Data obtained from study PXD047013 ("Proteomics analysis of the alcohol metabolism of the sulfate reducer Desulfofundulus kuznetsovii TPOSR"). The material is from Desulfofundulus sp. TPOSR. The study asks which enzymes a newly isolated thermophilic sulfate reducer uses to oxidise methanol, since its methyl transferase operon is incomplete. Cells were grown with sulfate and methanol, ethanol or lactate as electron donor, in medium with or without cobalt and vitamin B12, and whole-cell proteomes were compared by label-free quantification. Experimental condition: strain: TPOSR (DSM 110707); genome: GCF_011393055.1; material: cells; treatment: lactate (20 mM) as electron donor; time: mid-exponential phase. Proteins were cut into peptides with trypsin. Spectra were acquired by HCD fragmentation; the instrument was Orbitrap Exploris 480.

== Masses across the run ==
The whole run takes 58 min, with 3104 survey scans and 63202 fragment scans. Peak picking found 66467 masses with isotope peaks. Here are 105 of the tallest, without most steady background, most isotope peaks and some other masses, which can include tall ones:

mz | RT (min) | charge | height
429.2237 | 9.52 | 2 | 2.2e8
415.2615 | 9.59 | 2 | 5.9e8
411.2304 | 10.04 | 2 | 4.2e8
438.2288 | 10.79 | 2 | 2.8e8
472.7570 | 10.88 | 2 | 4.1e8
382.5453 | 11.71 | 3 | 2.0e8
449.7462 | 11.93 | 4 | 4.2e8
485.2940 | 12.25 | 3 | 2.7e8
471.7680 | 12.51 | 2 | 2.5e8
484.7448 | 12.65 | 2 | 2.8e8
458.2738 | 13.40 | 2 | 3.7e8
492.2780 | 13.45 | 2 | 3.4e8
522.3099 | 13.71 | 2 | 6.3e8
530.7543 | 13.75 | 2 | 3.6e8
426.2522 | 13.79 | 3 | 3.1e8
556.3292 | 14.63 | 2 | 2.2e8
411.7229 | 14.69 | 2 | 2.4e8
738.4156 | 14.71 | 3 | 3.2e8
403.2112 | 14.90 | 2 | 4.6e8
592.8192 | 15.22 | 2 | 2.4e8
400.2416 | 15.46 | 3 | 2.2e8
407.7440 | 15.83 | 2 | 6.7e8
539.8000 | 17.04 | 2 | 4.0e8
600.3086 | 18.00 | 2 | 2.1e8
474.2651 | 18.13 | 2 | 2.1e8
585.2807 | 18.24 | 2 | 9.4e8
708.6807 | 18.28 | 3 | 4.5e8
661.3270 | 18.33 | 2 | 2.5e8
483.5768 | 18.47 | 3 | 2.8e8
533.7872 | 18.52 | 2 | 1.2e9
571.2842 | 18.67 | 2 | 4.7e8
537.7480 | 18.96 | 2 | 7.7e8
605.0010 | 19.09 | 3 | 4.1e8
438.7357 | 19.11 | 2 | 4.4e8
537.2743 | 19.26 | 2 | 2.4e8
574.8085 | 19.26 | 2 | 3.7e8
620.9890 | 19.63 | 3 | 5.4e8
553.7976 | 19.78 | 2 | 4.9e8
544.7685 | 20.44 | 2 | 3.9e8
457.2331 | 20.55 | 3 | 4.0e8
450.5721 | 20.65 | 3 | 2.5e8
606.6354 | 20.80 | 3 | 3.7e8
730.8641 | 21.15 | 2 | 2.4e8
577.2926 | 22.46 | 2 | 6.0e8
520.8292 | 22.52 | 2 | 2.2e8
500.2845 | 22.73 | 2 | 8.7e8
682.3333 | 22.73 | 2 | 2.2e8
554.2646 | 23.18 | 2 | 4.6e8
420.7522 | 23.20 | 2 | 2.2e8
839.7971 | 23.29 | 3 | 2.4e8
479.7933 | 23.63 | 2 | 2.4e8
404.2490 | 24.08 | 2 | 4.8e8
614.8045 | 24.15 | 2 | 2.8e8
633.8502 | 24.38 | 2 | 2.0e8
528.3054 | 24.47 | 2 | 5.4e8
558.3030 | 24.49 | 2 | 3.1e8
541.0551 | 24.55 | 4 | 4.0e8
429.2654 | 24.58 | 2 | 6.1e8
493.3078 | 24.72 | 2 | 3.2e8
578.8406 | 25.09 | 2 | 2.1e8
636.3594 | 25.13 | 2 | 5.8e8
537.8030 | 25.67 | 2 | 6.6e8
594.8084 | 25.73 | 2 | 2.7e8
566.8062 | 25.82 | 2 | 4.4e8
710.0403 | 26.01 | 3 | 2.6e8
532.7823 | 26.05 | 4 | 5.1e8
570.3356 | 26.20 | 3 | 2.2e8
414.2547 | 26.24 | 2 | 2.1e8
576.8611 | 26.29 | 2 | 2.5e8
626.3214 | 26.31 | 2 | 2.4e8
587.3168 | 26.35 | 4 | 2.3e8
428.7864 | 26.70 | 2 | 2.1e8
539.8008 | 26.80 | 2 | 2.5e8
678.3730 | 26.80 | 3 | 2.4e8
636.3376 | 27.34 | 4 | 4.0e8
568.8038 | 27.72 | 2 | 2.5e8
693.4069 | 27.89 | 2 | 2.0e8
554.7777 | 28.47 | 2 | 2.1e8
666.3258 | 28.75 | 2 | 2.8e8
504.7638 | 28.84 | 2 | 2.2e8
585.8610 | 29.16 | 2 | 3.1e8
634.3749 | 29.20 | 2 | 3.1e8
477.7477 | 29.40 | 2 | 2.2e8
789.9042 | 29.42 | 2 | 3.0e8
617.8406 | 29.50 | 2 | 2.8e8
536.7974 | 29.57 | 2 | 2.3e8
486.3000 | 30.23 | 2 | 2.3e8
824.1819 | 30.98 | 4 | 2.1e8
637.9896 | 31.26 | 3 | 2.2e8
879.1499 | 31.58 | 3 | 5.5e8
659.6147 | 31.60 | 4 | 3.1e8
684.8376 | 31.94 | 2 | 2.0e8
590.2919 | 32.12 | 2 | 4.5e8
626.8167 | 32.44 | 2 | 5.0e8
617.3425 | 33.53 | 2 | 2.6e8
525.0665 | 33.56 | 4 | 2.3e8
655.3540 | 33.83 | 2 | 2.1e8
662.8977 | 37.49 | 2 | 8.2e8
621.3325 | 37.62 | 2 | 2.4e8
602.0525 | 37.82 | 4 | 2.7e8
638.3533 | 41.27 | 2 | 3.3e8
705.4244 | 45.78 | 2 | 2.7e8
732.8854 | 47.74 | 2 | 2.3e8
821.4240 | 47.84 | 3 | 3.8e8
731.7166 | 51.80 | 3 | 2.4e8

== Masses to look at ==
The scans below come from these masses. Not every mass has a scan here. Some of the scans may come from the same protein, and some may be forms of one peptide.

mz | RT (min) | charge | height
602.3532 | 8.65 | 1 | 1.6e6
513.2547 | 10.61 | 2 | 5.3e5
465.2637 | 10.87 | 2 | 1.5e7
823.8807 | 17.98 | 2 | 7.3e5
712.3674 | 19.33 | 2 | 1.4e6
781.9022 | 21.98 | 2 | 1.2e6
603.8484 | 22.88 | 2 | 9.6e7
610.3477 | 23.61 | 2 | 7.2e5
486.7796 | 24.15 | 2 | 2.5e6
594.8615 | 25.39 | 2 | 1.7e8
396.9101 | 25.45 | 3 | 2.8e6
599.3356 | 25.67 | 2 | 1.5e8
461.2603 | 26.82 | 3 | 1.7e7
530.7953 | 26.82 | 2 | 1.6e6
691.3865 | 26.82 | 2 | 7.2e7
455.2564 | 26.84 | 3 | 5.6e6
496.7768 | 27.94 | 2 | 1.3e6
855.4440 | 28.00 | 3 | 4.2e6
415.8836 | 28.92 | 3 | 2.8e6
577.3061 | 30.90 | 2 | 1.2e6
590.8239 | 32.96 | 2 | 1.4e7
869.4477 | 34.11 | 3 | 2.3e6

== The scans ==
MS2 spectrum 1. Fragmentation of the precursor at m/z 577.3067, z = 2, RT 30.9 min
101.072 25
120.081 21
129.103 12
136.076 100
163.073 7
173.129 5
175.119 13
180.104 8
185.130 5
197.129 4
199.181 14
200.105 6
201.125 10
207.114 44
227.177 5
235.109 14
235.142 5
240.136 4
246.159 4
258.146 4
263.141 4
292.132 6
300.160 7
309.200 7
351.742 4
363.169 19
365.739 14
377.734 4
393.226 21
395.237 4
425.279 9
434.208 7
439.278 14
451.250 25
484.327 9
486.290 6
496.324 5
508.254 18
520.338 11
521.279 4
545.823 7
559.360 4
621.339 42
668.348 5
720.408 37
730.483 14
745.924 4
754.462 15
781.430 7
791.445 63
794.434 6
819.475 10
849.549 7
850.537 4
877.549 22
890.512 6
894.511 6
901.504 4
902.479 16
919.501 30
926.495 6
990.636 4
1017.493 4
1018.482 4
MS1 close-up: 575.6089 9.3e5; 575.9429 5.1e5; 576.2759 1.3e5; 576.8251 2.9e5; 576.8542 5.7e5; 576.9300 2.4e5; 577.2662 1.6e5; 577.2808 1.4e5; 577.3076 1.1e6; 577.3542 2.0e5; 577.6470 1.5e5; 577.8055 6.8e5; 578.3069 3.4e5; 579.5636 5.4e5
Leading candidate: AYQAVLDFAR (99%)
Protein: Radical SAM protein, TatD family-associated (SAMN02745219_00913, A0A1M6DH59, Desulfofundulus thermosubterraneus)
What each peak is:
mz,ion
101.072,Imm-Q
120.081,Imm-F
136.076,Imm-Y
175.119,y1
200.105,internal QA
207.114,a2
235.109,b2
246.159,y2
292.132,internal YQ
363.169,b3
393.226,y3
434.208,b4
451.250,y8-H2O^2+
508.254,y4
621.339,y5
720.408,y6
791.445,y7
901.504,y8-H2O
902.479,y8-NH3
919.501,y8

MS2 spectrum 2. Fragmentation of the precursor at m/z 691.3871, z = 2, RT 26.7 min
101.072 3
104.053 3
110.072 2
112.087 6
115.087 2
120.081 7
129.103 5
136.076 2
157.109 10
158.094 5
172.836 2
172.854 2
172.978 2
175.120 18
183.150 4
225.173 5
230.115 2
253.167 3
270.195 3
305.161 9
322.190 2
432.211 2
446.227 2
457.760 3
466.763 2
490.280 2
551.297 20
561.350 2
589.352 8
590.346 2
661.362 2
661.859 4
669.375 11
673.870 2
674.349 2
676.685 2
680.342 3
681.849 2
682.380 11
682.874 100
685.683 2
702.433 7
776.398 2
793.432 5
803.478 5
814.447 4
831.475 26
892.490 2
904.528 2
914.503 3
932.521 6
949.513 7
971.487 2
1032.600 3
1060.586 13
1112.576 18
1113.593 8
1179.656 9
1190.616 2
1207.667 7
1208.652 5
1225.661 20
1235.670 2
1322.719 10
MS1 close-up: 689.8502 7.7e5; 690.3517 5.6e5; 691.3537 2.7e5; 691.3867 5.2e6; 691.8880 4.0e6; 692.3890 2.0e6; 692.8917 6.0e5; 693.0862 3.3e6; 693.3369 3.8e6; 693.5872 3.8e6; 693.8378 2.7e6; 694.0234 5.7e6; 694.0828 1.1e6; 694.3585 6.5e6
Leading candidate: RIYGVLETQFR (99%)
Protein: Small ribosomal subunit protein uS4 (rpsD, A0A1M6GAD1, Desulfofundulus thermosubterraneus)
What each peak is:
mz,ion
101.072,Imm-Q
112.087,Imm-R-NH3
120.081,Imm-F
136.076,Imm-Y
157.109,y1-H2O
158.094,y1-NH3
175.120,y1
230.115,internal TQ
253.167,b2-NH3
270.195,b2
305.161,y2-NH3
322.190,y2
457.760,b8-H2O^2+
466.763,b8^2+
490.280,b4
551.297,y4
561.350,a5
589.352,b5
680.342,y5
682.380,parent-H2O^2+
682.874,parent-NH3^2+
702.433,b6
776.398,y6-NH3
793.432,y6
803.478,a7
814.447,b7-NH3
831.475,b7
892.490,y7
904.528,a8
914.503,b8-H2O
932.521,b8
949.513,y8
1060.586,b9
1112.576,y9
1179.656,a10
1190.616,b10-NH3
1207.667,b10
1208.652,y10-NH3
1225.661,y10

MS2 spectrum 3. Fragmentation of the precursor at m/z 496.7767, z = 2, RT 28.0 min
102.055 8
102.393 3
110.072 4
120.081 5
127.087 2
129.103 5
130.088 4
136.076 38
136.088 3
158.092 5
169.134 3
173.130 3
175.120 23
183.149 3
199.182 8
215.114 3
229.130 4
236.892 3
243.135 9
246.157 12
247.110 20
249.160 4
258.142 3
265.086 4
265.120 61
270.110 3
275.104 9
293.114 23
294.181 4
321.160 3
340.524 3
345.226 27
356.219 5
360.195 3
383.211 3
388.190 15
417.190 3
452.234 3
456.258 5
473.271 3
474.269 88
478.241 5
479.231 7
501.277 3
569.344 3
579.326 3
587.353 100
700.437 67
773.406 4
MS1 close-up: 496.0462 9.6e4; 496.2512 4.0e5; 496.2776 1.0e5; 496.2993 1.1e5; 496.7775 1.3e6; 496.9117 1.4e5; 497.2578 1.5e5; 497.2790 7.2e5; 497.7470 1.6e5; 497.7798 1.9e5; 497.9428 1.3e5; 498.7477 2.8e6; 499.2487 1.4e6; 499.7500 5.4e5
Leading candidate: EYLLEVAR (99%)
Protein: Sensor_kinase_SpoOB-type, alpha-helical domain (SAMN02745219_01478, A0A1M6FIA0, Desulfofundulus thermosubterraneus)
What each peak is:
mz,ion
102.055,a1
136.076,Imm-Y
158.092,y1-NH3
175.120,y1
229.130,y2-NH3
243.135,internal LE
246.157,y2
265.120,a2
275.104,b2-H2O
293.114,b2
294.181,y5^2+
345.226,y3
356.219,internal LLE
388.190,b3-H2O
456.258,y4-H2O
474.269,y4
501.277,b4-H2O
569.344,y5-H2O
587.353,y5
700.437,y6

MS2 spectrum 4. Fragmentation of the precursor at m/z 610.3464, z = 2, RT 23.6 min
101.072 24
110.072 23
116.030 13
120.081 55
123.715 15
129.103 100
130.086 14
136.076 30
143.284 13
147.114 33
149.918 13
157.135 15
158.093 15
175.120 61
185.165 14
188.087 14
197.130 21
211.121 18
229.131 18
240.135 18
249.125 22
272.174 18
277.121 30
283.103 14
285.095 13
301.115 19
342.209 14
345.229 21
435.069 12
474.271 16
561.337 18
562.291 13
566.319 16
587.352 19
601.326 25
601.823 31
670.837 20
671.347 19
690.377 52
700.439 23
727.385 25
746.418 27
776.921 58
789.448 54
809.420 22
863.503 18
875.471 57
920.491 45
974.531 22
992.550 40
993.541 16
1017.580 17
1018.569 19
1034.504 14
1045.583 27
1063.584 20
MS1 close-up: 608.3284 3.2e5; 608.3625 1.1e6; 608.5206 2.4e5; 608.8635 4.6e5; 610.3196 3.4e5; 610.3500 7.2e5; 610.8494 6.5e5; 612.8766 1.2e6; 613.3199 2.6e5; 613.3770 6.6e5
Relative to scan 3, this peptide measures about 227.14 Da heavier. Recurring here: scan 3's y1, y3, y4, y5 and y6.
Leading candidate: AREYLLEVAR (99%)
Protein: Sensor_kinase_SpoOB-type, alpha-helical domain (SAMN02745219_01478, A0A1M6FIA0, Desulfofundulus thermosubterraneus)
What each peak is:
mz,ion
136.076,Imm-Y
158.093,y1-NH3
175.120,y1
211.121,b2-NH3
229.131,y2-NH3
342.209,y6-NH3^2+
345.229,y3
474.271,y4
566.319,y9-NH3^2+
587.352,y5
601.823,parent-NH3^2+
700.439,y6
746.418,b6
863.503,y7
875.471,b7
974.531,b8
992.550,y8
1017.580,a9
1045.583,b9

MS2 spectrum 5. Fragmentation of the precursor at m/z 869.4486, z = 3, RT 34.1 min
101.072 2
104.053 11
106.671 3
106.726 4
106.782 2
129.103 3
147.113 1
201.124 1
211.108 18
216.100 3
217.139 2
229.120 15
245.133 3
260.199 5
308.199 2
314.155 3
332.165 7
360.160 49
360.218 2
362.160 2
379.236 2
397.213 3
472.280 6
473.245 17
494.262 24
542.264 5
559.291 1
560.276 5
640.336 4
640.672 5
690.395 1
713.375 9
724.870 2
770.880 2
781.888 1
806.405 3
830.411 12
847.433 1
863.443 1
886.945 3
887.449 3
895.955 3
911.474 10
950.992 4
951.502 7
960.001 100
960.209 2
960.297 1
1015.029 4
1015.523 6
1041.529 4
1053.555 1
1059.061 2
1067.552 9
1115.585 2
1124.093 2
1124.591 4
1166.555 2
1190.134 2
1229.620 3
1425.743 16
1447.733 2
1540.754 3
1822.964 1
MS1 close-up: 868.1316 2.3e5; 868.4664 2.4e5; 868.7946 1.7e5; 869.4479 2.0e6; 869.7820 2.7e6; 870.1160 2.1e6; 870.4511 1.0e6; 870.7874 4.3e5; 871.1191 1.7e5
Leading candidate: (ac)-SVMLSQPPLADPVSQERQEPDLK (99%)
Protein: Methyl-viologen-reducing hydrogenase, delta subunit (SAMN02745219_00995, A0A1M6DTN6, Desulfofundulus thermosubterraneus)
What each peak is:
mz,ion
101.072,Imm-Q
104.053,Imm-M
129.103,y1-H2O
147.113,y1
201.124,a2
211.108,b2-H2O
216.100,internal SQ
217.139,internal ML-CO
229.120,b2
245.133,internal ML
260.199,y2
308.199,internal PPL
332.165,a3
360.160,b3
379.236,internal PPLA
397.213,internal PLAD
472.280,y4
473.245,b4
494.262,internal PPLAD
542.264,b5-H2O
560.276,b5
713.375,y12^2+
770.880,y13^2+
806.405,y14^2+
863.443,parent-H2O^3+
911.474,y16^2+
950.992,y17-H2O^2+
951.502,y17-NH3^2+
960.001,y17^2+
1015.029,y18-H2O^2+
1015.523,y18-NH3^2+
1067.552,y19^2+
1115.585,y20-NH3^2+
1124.093,y20^2+
1124.591,y9-H2O
1229.620,y10
1425.743,y12
1447.733,b14-NH3
1540.754,y13

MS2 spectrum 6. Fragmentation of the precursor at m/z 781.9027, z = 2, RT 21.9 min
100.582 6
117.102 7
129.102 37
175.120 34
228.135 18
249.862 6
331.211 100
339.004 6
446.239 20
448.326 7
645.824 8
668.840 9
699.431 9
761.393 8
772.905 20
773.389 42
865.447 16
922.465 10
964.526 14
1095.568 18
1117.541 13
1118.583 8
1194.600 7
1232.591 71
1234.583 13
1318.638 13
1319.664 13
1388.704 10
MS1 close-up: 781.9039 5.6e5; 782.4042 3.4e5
Leading candidate: VQAGERLSFEDGVR (90%)
Protein: Aminodeoxyfutalosine synthase (mqnE, A0A1M6J679, Desulfofundulus thermosubterraneus)
What each peak is:
mz,ion
175.120,y1
228.135,b2
331.211,y3
446.239,y4
772.905,parent-H2O^2+
773.389,parent-NH3^2+
922.465,y8
1232.591,b11
1318.638,y12-NH3
1388.704,b13

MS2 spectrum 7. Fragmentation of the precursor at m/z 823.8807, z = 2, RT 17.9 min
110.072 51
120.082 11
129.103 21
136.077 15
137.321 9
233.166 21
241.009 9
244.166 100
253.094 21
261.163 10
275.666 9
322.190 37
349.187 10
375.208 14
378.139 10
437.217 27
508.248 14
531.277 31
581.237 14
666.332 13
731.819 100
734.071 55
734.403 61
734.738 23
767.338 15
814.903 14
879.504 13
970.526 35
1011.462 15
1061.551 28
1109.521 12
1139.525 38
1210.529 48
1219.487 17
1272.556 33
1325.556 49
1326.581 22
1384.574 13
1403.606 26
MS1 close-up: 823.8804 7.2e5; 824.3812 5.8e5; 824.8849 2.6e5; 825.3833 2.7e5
Leading candidate: IAHDAGAETDQYMPK (99%)
Protein: Aminodeoxyfutalosine synthase (mqnE, A0A1M6J679, Desulfofundulus thermosubterraneus)
What each peak is:
mz,ion
110.072,Imm-H
129.103,y1-H2O
136.077,Imm-Y
244.166,y2
253.094,internal HD
322.190,b3
375.208,y3
437.217,b4
508.248,b5
666.332,y5
731.819,y13^2+
767.338,y14^2+
1011.462,y8
1139.525,y10
1210.529,y11
1272.556,b12
1325.556,y12
1403.606,b13

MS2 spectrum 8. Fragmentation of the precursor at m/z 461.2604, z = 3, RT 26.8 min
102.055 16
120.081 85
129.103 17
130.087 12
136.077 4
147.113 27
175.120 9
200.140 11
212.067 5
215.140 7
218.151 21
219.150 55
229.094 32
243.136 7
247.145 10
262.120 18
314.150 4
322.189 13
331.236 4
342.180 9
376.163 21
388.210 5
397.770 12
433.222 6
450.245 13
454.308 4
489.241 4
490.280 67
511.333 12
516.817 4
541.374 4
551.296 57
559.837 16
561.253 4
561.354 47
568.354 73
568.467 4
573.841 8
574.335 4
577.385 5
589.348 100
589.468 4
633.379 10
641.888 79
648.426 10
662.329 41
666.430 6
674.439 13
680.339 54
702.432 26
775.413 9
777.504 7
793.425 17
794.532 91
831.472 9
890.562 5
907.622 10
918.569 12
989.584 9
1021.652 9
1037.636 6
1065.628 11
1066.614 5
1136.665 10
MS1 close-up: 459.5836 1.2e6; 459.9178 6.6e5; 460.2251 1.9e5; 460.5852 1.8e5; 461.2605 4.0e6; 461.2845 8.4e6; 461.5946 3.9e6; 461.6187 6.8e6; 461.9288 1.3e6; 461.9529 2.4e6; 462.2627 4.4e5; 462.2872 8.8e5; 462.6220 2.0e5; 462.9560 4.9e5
Same neutral mass as scan 2, at another charge and at about the same time. Recurring here: that scan's b5, b6, b7, y1, y2, y4, y5 and y6.
Leading candidate: RIYGVLETQFR (99%)
Protein: Small ribosomal subunit protein uS4 (rpsD, A0A1M6GAD1, Desulfofundulus thermosubterraneus)
What each peak is:
mz,ion
102.055,Imm-E
120.081,Imm-F
136.077,Imm-Y
175.120,y1
322.189,y2
388.210,y6-H2O^2+
433.222,y3-NH3
450.245,y3
490.280,b4
551.296,y4
561.354,a5
589.348,b5
662.329,y5-H2O
674.439,a6
680.339,y5
702.432,b6
775.413,y6-H2O
793.425,y6
831.472,b7

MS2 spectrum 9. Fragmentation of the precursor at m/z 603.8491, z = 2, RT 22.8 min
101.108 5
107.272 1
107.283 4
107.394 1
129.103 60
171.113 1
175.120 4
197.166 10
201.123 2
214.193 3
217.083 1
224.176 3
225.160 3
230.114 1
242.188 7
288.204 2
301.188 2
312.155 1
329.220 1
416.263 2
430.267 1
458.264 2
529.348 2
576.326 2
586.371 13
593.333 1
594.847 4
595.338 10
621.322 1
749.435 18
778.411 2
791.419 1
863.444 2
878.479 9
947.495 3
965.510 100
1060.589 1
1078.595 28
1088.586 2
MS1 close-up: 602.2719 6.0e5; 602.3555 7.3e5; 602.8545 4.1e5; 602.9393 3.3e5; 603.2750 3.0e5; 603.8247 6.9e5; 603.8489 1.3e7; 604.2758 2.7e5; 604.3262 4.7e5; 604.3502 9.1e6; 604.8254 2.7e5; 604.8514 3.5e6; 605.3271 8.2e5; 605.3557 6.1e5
Leading candidate: KISEYGLQLR (99%)
Protein: Small ribosomal subunit protein uS4 (rpsD, A0A1M6GAD1, Desulfofundulus thermosubterraneus)
What each peak is:
mz,ion
101.108,a1
171.113,internal GL
175.120,y1
201.123,internal IS
214.193,a2
217.083,internal SE
224.176,b2-H2O
225.160,b2-NH3
242.188,b2
288.204,y2
329.220,b3
416.263,y3
430.267,a4
458.264,b4
529.348,y4
586.371,y5
593.333,a5
594.847,parent-H2O^2+
595.338,parent-NH3^2+
621.322,b5
749.435,y6
878.479,y7
947.495,y8-H2O
965.510,y8
1060.589,y9-H2O
1078.595,y9

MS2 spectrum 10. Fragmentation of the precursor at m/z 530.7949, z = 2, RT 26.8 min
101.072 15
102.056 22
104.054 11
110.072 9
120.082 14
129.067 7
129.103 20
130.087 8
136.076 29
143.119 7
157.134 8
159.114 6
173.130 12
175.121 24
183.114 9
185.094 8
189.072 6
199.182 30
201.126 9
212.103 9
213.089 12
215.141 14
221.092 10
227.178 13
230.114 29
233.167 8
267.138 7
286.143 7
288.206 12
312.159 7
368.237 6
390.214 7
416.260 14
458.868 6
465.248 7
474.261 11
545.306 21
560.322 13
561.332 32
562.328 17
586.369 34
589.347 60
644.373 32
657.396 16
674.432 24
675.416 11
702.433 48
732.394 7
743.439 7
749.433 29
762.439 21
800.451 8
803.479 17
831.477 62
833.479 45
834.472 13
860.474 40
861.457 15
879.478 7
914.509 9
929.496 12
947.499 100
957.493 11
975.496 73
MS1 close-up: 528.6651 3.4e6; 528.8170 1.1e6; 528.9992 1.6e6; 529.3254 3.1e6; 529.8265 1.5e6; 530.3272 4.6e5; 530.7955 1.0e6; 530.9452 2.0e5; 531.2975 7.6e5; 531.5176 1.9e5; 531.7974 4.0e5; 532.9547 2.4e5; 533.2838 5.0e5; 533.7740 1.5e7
Compared with scan 9, the neutral mass is about 146.11 Da lighter. The peaks in common include scan 9's y1, y2, y3, y5 and y6. Shifted by that mass: scan 9's b4 to 312.159 (b3 here).
Leading candidate: ISE(-h2o)YGLQLR (85%)
Protein: Small ribosomal subunit protein uS4 (rpsD, A0A1M6GAD1, Desulfofundulus thermosubterraneus)
What each peak is:
mz,ion
101.072,Imm-Q
136.076,Imm-Y
173.130,a2
175.121,y1
183.114,b2-H2O
201.126,b2
288.206,y2
312.159,b3
416.260,y3
465.248,y8-H2O^2+
474.261,y8^2+
586.369,y5
732.394,y6-NH3
749.433,y6
860.474,y7
929.496,y8-H2O
947.499,y8

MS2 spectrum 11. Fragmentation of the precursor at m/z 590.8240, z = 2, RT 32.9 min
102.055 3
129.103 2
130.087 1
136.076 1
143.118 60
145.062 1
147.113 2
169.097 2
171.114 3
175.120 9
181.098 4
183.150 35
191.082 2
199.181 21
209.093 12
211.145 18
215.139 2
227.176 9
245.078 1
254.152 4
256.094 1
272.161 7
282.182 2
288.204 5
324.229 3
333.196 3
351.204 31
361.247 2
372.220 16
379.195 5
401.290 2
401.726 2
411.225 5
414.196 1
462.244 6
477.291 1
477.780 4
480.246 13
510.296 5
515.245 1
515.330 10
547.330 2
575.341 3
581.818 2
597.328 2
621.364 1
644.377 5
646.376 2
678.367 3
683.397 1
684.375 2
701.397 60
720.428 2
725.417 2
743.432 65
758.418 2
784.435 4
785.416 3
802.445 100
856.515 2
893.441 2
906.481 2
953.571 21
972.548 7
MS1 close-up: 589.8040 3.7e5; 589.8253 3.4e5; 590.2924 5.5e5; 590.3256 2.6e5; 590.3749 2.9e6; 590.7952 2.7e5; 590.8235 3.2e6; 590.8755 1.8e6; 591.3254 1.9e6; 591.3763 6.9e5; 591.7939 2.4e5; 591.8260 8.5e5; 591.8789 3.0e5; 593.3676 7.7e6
Leading candidate: (pyro)-QPGITGENLLR (99%)
Protein: Small ribosomal subunit protein uS4 (rpsD, A0A1M6GAD1, Desulfofundulus thermosubterraneus)
What each peak is:
mz,ion
102.055,Imm-E
143.118,internal GI-CO
171.114,internal GI
175.120,y1
181.098,a2
191.082,b2-H2O
209.093,b2
215.139,internal IT
254.152,internal GIT-H2O
272.161,internal GIT
288.204,y2
351.204,y6^2+
379.195,b4
401.290,y3
401.726,y7^2+
480.246,b5
515.330,y4
581.818,parent-H2O^2+
644.377,y5
684.375,y6-NH3
701.397,y6
784.435,y7-H2O
785.416,y7-NH3
802.445,y7
893.441,b9
972.548,y9
Probably co-isolated: ILPIPAIEVSK/2 at m/z 590.38, with y1 147.113, b2 227.176, b3 324.229, y5 575.341, y6 646.376, y7 743.432, y8 856.515, y9 953.571

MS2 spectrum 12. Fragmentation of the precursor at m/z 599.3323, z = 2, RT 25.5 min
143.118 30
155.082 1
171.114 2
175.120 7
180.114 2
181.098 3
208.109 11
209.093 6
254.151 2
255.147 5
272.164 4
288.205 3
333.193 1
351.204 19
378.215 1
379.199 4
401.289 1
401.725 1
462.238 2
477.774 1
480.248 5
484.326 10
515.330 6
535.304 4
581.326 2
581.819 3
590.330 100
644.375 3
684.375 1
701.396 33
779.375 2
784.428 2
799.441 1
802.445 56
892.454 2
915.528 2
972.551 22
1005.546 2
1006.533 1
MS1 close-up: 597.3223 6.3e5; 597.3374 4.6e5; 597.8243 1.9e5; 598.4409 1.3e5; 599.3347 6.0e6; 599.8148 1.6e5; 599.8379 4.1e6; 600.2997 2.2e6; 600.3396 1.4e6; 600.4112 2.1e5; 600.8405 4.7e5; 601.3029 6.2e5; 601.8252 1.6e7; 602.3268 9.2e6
Relative to scan 11, this peptide measures about 17.02 Da heavier. Recurring here: scan 11's y3, y4, y5, y6, y6^2+, y7, y7^2+ and y9.
Leading candidate: QPGITGENLLR (90%)
Protein: Small ribosomal subunit protein uS4 (rpsD, A0A1M6GAD1, Desulfofundulus thermosubterraneus)
What each peak is:
mz,ion
143.118,internal GI-CO
155.082,internal PG
171.114,internal GI
175.120,y1
208.109,b2-H2O
209.093,b2-NH3
255.147,a3
288.205,y2
351.204,y6^2+
378.215,b4-H2O
379.199,b4-NH3
401.289,y3
401.725,y7^2+
477.774,y9-H2O^2+
480.248,b5-NH3
515.330,y4
535.304,y10^2+
590.330,parent-H2O^2+
644.375,y5
684.375,y6-NH3
701.396,y6
779.375,b8-H2O
784.428,y7-H2O
802.445,y7
892.454,b9-H2O
915.528,y8
972.551,y9
1005.546,b10-H2O
1006.533,b10-NH3

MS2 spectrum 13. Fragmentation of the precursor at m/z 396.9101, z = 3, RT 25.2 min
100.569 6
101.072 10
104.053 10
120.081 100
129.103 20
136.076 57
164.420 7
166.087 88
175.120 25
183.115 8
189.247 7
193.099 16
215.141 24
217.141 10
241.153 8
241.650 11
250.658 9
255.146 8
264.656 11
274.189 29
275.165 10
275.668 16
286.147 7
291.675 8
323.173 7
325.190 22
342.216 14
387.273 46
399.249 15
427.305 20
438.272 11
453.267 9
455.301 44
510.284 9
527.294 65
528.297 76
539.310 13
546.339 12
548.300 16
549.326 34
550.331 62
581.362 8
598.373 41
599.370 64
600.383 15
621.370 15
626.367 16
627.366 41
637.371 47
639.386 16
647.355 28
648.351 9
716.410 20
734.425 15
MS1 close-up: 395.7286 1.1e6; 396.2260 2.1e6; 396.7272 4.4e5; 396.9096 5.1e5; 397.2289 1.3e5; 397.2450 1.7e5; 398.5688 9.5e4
Leading candidate: KVNIPSYLVR (99%)
Protein: Small ribosomal subunit protein uS4 (rpsD, A0A1M6GAD1, Desulfofundulus thermosubterraneus)
What each peak is:
mz,ion
136.076,Imm-Y
175.120,y1
274.189,y2
325.190,b3-NH3
342.216,b3
387.273,y3
427.305,a4
438.272,b4-NH3
455.301,b4
621.370,b6-H2O
637.371,y5
639.386,b6
716.410,y6-H2O
734.425,y6

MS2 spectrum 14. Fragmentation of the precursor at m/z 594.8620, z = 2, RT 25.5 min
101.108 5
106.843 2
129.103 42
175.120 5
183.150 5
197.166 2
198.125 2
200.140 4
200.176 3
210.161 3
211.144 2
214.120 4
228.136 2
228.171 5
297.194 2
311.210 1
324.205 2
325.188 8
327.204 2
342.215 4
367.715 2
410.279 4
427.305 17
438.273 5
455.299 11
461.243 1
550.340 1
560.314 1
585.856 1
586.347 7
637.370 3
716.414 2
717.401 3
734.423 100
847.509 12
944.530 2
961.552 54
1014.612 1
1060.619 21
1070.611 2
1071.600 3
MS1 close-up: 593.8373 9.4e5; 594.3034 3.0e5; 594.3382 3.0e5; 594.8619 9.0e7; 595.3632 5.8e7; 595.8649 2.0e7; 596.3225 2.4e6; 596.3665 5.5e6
Same neutral mass as scan 13, in a different charge state and at about the same time. The peaks in common include that scan's b3, b4, y1, y5 and y6.
Leading candidate: KVNIPSYLVR (99%)
Protein: Small ribosomal subunit protein uS4 (rpsD, A0A1M6GAD1, Desulfofundulus thermosubterraneus)
What each peak is:
mz,ion
101.108,a1
175.120,y1
200.140,internal NI-CO
200.176,a2
210.161,b2-H2O
211.144,b2-NH3
214.120,internal VN
228.136,internal NI
228.171,b2
324.205,b3-H2O
325.188,b3-NH3
327.204,internal VNI
342.215,b3
367.715,y6^2+
427.305,a4
438.273,b4-NH3
455.299,b4
461.243,internal IPSY
550.340,y4
560.314,internal PSYLV
585.856,parent-H2O^2+
586.347,parent-NH3^2+
637.370,y5
716.414,y6-H2O
717.401,y6-NH3
734.423,y6
847.509,y7
944.530,y8-NH3
961.552,y8
1014.612,b9
1060.619,y9

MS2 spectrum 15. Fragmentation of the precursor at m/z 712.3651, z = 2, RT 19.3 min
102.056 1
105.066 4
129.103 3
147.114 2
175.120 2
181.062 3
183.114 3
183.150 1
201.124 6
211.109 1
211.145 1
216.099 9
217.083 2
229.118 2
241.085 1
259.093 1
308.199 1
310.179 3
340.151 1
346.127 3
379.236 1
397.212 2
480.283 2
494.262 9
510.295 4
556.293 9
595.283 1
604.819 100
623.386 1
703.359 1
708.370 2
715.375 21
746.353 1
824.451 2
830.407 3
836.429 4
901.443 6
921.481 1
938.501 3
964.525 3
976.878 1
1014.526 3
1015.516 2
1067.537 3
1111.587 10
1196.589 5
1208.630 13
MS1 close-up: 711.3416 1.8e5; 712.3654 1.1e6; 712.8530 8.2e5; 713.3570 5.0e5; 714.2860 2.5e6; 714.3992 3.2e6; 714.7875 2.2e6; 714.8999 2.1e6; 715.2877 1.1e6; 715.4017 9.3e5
Leading candidate: SQPPLADPVSQER (99%)
Protein: Methyl-viologen-reducing hydrogenase, delta subunit (SAMN02745219_00995, A0A1M6DTN6, Desulfofundulus thermosubterraneus)
What each peak is:
mz,ion
102.056,Imm-E
175.120,y1
183.150,internal PL-CO
211.145,internal PL
216.099,b2
308.199,internal PPL
379.236,internal PPLA
397.212,internal PLAD
494.262,internal PPLAD
556.293,y10^2+
604.819,y11^2+
703.359,parent-H2O^2+
715.375,y6
830.407,y7
901.443,y8
1014.526,y9
1111.587,y10
1208.630,y11

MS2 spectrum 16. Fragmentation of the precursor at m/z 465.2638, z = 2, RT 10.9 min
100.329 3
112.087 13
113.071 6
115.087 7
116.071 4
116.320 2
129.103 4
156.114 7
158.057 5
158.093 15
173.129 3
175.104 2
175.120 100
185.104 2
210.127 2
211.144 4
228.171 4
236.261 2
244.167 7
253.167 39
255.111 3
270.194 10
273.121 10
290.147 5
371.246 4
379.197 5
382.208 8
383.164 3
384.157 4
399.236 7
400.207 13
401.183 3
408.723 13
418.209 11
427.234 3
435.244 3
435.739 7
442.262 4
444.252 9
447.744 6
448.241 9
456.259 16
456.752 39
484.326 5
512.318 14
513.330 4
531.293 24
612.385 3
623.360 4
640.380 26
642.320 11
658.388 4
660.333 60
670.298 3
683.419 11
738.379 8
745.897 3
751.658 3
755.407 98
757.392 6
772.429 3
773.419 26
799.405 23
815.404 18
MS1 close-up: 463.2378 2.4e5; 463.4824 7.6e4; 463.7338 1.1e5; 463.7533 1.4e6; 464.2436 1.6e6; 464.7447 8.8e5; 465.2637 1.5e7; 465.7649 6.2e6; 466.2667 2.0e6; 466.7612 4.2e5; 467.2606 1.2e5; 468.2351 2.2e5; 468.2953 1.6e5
Leading candidate: LRELQDR (95%)
Protein: Aminodeoxyfutalosine synthase (mqnE, A0A1M6J679, Desulfofundulus thermosubterraneus)
What each peak is:
mz,ion
112.087,Imm-R-NH3
158.093,y1-NH3
175.120,y1
253.167,b2-NH3
270.194,b2
273.121,y2-NH3
290.147,y2
371.246,a3
382.208,b3-NH3
399.236,b3
400.207,y6-NH3^2+
401.183,y3-NH3
408.723,y6^2+
418.209,y3
456.259,parent-H2O^2+
456.752,parent-NH3^2+
484.326,a4
512.318,b4
531.293,y4
612.385,a5
640.380,b5
642.320,y5-H2O
660.333,y5
738.379,b6-NH3
755.407,b6
799.405,y6-NH3

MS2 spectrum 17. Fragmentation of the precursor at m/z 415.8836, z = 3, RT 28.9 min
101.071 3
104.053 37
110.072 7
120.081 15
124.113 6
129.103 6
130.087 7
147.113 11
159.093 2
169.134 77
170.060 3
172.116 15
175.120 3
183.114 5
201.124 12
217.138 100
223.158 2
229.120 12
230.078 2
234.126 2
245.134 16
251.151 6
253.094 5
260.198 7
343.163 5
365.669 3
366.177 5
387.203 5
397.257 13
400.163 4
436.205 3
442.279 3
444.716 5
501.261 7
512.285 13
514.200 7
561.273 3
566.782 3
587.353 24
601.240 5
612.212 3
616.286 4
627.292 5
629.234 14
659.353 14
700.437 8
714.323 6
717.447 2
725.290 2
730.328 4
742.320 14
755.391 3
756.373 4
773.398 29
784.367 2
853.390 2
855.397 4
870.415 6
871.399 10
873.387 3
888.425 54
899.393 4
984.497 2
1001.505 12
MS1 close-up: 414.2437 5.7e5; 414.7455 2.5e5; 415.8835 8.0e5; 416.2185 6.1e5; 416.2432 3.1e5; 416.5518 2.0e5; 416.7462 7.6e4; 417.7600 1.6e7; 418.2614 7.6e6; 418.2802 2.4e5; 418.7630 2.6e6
Leading candidate: LMLDNFDHIK (99%)
Protein: Aminodeoxyfutalosine synthase (mqnE, A0A1M6J679, Desulfofundulus thermosubterraneus)
What each peak is:
mz,ion
104.053,Imm-M
110.072,Imm-H
120.081,Imm-F
129.103,y1-H2O
130.087,y1-NH3
147.113,y1
201.124,internal LD-CO
217.138,a2
223.158,internal HI-CO
229.120,internal LD
230.078,internal DN
245.134,b2
251.151,internal HI
253.094,internal DH
260.198,y2
343.163,internal LDN
366.177,internal DHI
387.203,y6^2+
397.257,y3
400.163,internal FDH
436.205,y7-NH3^2+
444.716,y7^2+
501.261,y8^2+
512.285,y4
566.782,y9^2+
659.353,y5
755.391,y6-H2O
756.373,y6-NH3
773.398,y6
870.415,y7-H2O
871.399,y7-NH3
888.425,y7
1001.505,y8

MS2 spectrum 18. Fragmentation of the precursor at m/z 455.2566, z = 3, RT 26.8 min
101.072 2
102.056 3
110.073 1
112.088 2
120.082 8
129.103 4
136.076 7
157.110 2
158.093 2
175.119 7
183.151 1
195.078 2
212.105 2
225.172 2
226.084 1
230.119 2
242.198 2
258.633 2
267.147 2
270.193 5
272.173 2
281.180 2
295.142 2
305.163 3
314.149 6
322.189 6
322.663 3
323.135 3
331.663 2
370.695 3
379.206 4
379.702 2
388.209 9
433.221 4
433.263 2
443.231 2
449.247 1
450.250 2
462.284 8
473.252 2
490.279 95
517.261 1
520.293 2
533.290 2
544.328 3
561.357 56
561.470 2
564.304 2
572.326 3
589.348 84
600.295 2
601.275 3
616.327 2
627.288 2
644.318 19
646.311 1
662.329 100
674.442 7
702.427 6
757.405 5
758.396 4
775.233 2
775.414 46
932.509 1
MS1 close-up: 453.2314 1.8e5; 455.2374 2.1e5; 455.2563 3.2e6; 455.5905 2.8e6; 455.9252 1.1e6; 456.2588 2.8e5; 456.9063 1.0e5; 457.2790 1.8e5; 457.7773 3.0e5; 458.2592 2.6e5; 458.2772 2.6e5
Against scan 8, the neutral mass is about 18.01 Da lighter. Shared peaks include scan 8's b4, b5, b6, y1, y2 and y3. Shifted by that mass: scan 8's y4 to 533.290, y5 to 662.329, y6 to 775.414.
Leading candidate: RIYGVLET(-h2o)QFR (85%)
Protein: Small ribosomal subunit protein uS4 (rpsD, A0A1M6GAD1, Desulfofundulus thermosubterraneus)
What each peak is:
mz,ion
101.072,Imm-Q
102.056,Imm-E
112.088,Imm-R-NH3
120.082,Imm-F
136.076,Imm-Y
157.110,y1-H2O
158.093,y1-NH3
175.119,y1
212.105,internal T(-h2o)Q
242.198,a2
258.633,y4-NH3^2+
267.147,y4^2+
270.193,b2
305.163,y2-NH3
322.189,y2
322.663,y5-H2O^2+
331.663,y5^2+
379.206,y6-H2O^2+
379.702,y6-NH3^2+
388.209,y6^2+
433.221,y3-NH3
433.263,b3
449.247,parent-H2O^3+
450.250,y3
462.284,a4
473.252,b4-NH3
490.279,b4
533.290,y4
561.357,a5
572.326,b5-NH3
589.348,b5
644.318,y5-H2O
662.329,y5
674.442,a6
702.427,b6
757.405,y6-H2O
758.396,y6-NH3
775.414,y6

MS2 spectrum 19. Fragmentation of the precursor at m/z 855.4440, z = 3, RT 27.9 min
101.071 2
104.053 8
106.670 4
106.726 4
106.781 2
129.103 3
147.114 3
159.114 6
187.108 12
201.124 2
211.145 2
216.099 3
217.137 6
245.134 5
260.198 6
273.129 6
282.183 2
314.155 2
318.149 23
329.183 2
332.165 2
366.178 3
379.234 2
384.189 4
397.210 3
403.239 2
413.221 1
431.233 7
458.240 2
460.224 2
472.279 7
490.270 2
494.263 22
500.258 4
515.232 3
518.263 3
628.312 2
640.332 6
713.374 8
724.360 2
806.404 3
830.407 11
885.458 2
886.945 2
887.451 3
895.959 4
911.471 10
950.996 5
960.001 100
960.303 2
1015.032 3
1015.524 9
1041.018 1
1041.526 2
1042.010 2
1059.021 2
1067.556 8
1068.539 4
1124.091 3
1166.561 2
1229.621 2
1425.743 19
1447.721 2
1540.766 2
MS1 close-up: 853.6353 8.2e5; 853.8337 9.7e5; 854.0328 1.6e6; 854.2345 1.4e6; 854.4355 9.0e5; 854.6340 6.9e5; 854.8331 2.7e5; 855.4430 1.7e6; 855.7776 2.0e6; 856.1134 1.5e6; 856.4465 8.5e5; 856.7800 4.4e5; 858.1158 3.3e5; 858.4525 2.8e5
Relative to scan 5, this peptide measures about 42.01 Da lighter. Shared peaks include that scan's y12, y12^2+, y13, y14^2+, y16^2+, y17^2+, y19^2+ and y20^2+. Shifted by that mass: scan 5's b2 to 187.108, b3 to 318.149, b4 to 431.233, b5 to 518.263.
Leading candidate: SVMLSQPPLADPVSQERQEPDLK (99%)
Protein: Methyl-viologen-reducing hydrogenase, delta subunit (SAMN02745219_00995, A0A1M6DTN6, Desulfofundulus thermosubterraneus)
What each peak is:
mz,ion
101.071,Imm-Q
104.053,Imm-M
129.103,y1-H2O
147.114,y1
159.114,a2
187.108,b2
201.124,internal LS
211.145,internal PL
216.099,internal SQ
217.137,internal ML-CO
245.134,internal ML
260.198,y2
282.183,internal PLA
314.155,internal MLS-H2O
318.149,b3
329.183,internal LSQ
332.165,internal MLS
379.234,internal PPLA
397.210,internal PLAD
403.239,a4
413.221,b4-H2O
431.233,b4
460.224,internal MLSQ
472.279,y4
490.270,a5
494.263,internal PPLAD
500.258,b5-H2O
518.263,b5
628.312,b6-H2O
713.374,y12^2+
806.404,y14^2+
911.471,y16^2+
950.996,y17-H2O^2+
960.001,y17^2+
1015.032,y18-H2O^2+
1015.524,y18-NH3^2+
1067.556,y19^2+
1124.091,y20^2+
1229.621,y10
1425.743,y12
1540.766,y13

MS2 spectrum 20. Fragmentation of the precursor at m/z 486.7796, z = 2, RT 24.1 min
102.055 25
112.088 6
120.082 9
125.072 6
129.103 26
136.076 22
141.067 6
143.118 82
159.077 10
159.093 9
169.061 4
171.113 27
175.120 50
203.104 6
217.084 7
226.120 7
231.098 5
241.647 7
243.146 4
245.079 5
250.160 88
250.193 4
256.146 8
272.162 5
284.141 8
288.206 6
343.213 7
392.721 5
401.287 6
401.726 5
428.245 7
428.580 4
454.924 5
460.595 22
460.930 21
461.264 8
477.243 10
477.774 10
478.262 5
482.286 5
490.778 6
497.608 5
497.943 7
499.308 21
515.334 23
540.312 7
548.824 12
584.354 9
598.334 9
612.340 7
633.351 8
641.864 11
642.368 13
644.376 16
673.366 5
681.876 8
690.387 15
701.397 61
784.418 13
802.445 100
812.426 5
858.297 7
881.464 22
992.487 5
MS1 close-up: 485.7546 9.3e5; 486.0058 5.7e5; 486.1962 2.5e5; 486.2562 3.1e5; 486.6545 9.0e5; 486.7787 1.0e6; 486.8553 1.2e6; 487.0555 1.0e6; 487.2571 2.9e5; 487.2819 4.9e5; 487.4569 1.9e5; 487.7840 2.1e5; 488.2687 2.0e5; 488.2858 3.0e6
Against scan 12, the neutral mass is about 225.11 Da lighter. Shared peaks include that scan's y1, y2, y3, y4, y5, y6, y7 and y7^2+.
Leading candidate: GITGENLLR (99%)
Protein: Small ribosomal subunit protein uS4 (rpsD, A0A1M6GAD1, Desulfofundulus thermosubterraneus)
What each peak is:
mz,ion
102.055,Imm-E
112.088,Imm-R-NH3
141.067,internal TG-H2O
143.118,a2
159.077,internal TG
171.113,b2
175.120,y1
272.162,b3
288.206,y2
392.721,y7-H2O^2+
401.287,y3
401.726,y7^2+
477.774,parent-H2O^2+
478.262,parent-NH3^2+
515.334,y4
644.376,y5
701.397,y6
802.445,y7

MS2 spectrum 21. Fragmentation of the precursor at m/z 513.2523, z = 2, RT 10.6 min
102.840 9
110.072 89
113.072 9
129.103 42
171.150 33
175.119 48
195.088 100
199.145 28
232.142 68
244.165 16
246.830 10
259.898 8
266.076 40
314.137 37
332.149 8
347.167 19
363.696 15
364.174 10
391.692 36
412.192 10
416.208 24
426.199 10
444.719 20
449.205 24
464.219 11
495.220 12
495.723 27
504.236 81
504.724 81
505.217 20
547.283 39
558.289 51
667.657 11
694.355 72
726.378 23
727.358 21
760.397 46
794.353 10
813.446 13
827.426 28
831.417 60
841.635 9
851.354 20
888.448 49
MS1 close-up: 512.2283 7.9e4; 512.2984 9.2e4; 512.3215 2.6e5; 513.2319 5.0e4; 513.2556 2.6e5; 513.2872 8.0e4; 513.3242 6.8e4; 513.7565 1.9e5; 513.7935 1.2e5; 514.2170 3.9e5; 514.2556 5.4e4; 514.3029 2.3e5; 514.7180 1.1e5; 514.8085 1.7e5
Leading candidate: HGHFTVN(deam)GR (99%)
Protein: Small ribosomal subunit protein uS4 (rpsD, A0A1M6GAD1, Desulfofundulus thermosubterraneus)
What each peak is:
mz,ion
110.072,Imm-H
175.119,y1
195.088,b2
232.142,y2
314.137,b3-H2O
332.149,b3
347.167,y3
416.208,y7^2+
426.199,b8^2+
444.719,y8^2+
504.236,parent-H2O^2+
547.283,y5
694.355,y6
794.353,b7
831.417,y7
888.448,y8

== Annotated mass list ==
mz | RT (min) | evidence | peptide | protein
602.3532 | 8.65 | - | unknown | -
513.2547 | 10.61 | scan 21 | HGHFTVN(deam)GR | rpsD
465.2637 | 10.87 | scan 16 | LRELQDR | mqnE
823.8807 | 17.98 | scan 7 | IAHDAGAETDQYMPK | mqnE
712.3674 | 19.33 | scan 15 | SQPPLADPVSQER | Methyl-viologen-reducing hydrogenase, delta subunit (A0A1M6DTN6)
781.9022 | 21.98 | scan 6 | VQAGERLSFEDGVR | mqnE
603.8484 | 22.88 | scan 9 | KISEYGLQLR | rpsD
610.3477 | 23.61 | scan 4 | AREYLLEVAR | Sensor_kinase_SpoOB-type, alpha-helical domain (A0A1M6FIA0)
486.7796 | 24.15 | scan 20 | GITGENLLR | rpsD
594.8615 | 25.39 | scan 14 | KVNIPSYLVR | rpsD
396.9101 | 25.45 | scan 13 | KVNIPSYLVR | rpsD
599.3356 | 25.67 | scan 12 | QPGITGENLLR | rpsD
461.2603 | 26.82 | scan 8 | RIYGVLETQFR | rpsD
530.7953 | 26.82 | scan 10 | ISE(-h2o)YGLQLR | rpsD
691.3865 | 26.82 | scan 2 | RIYGVLETQFR | rpsD
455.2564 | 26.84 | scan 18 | RIYGVLET(-h2o)QFR | rpsD
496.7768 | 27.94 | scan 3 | EYLLEVAR | Sensor_kinase_SpoOB-type, alpha-helical domain (A0A1M6FIA0)
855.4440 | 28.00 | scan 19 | SVMLSQPPLADPVSQERQEPDLK | Methyl-viologen-reducing hydrogenase, delta subunit (A0A1M6DTN6)
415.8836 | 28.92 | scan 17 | LMLDNFDHIK | mqnE
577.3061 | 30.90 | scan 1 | AYQAVLDFAR | Radical SAM protein, TatD family-associated (A0A1M6DH59)
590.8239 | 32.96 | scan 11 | (pyro)-QPGITGENLLR | rpsD
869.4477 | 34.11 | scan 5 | (ac)-SVMLSQPPLADPVSQERQEPDLK | Methyl-viologen-reducing hydrogenase, delta subunit (A0A1M6DTN6)

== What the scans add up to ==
- Scans 2, 8, 9, 10, 11, 12, 13, 14, 18, 20 and 21: 7 peptides of Small ribosomal subunit protein uS4 (rpsD, A0A1M6GAD1, Desulfofundulus thermosubterraneus). These scans cover residues 49-58, 65-75, 84-94 and 122-140 of its 208 residues.
- Scans 3 and 4: 2 peptides of Sensor_kinase_SpoOB-type, alpha-helical domain (SAMN02745219_01478, A0A1M6FIA0, Desulfofundulus thermosubterraneus). These scans cover residues 36-45 of its 190 residues.
- Scans 5, 15 and 19: 2 peptides of Methyl-viologen-reducing hydrogenase, delta subunit (SAMN02745219_00995, A0A1M6DTN6, Desulfofundulus thermosubterraneus). These scans cover residues 2-24 of its 91 residues.
- Scans 6, 7, 16 and 17: 4 peptides of Aminodeoxyfutalosine synthase (mqnE, A0A1M6J679, Desulfofundulus thermosubterraneus). These scans cover residues 17-30, 238-244, 285-294 and 325-339 of its 368 residues.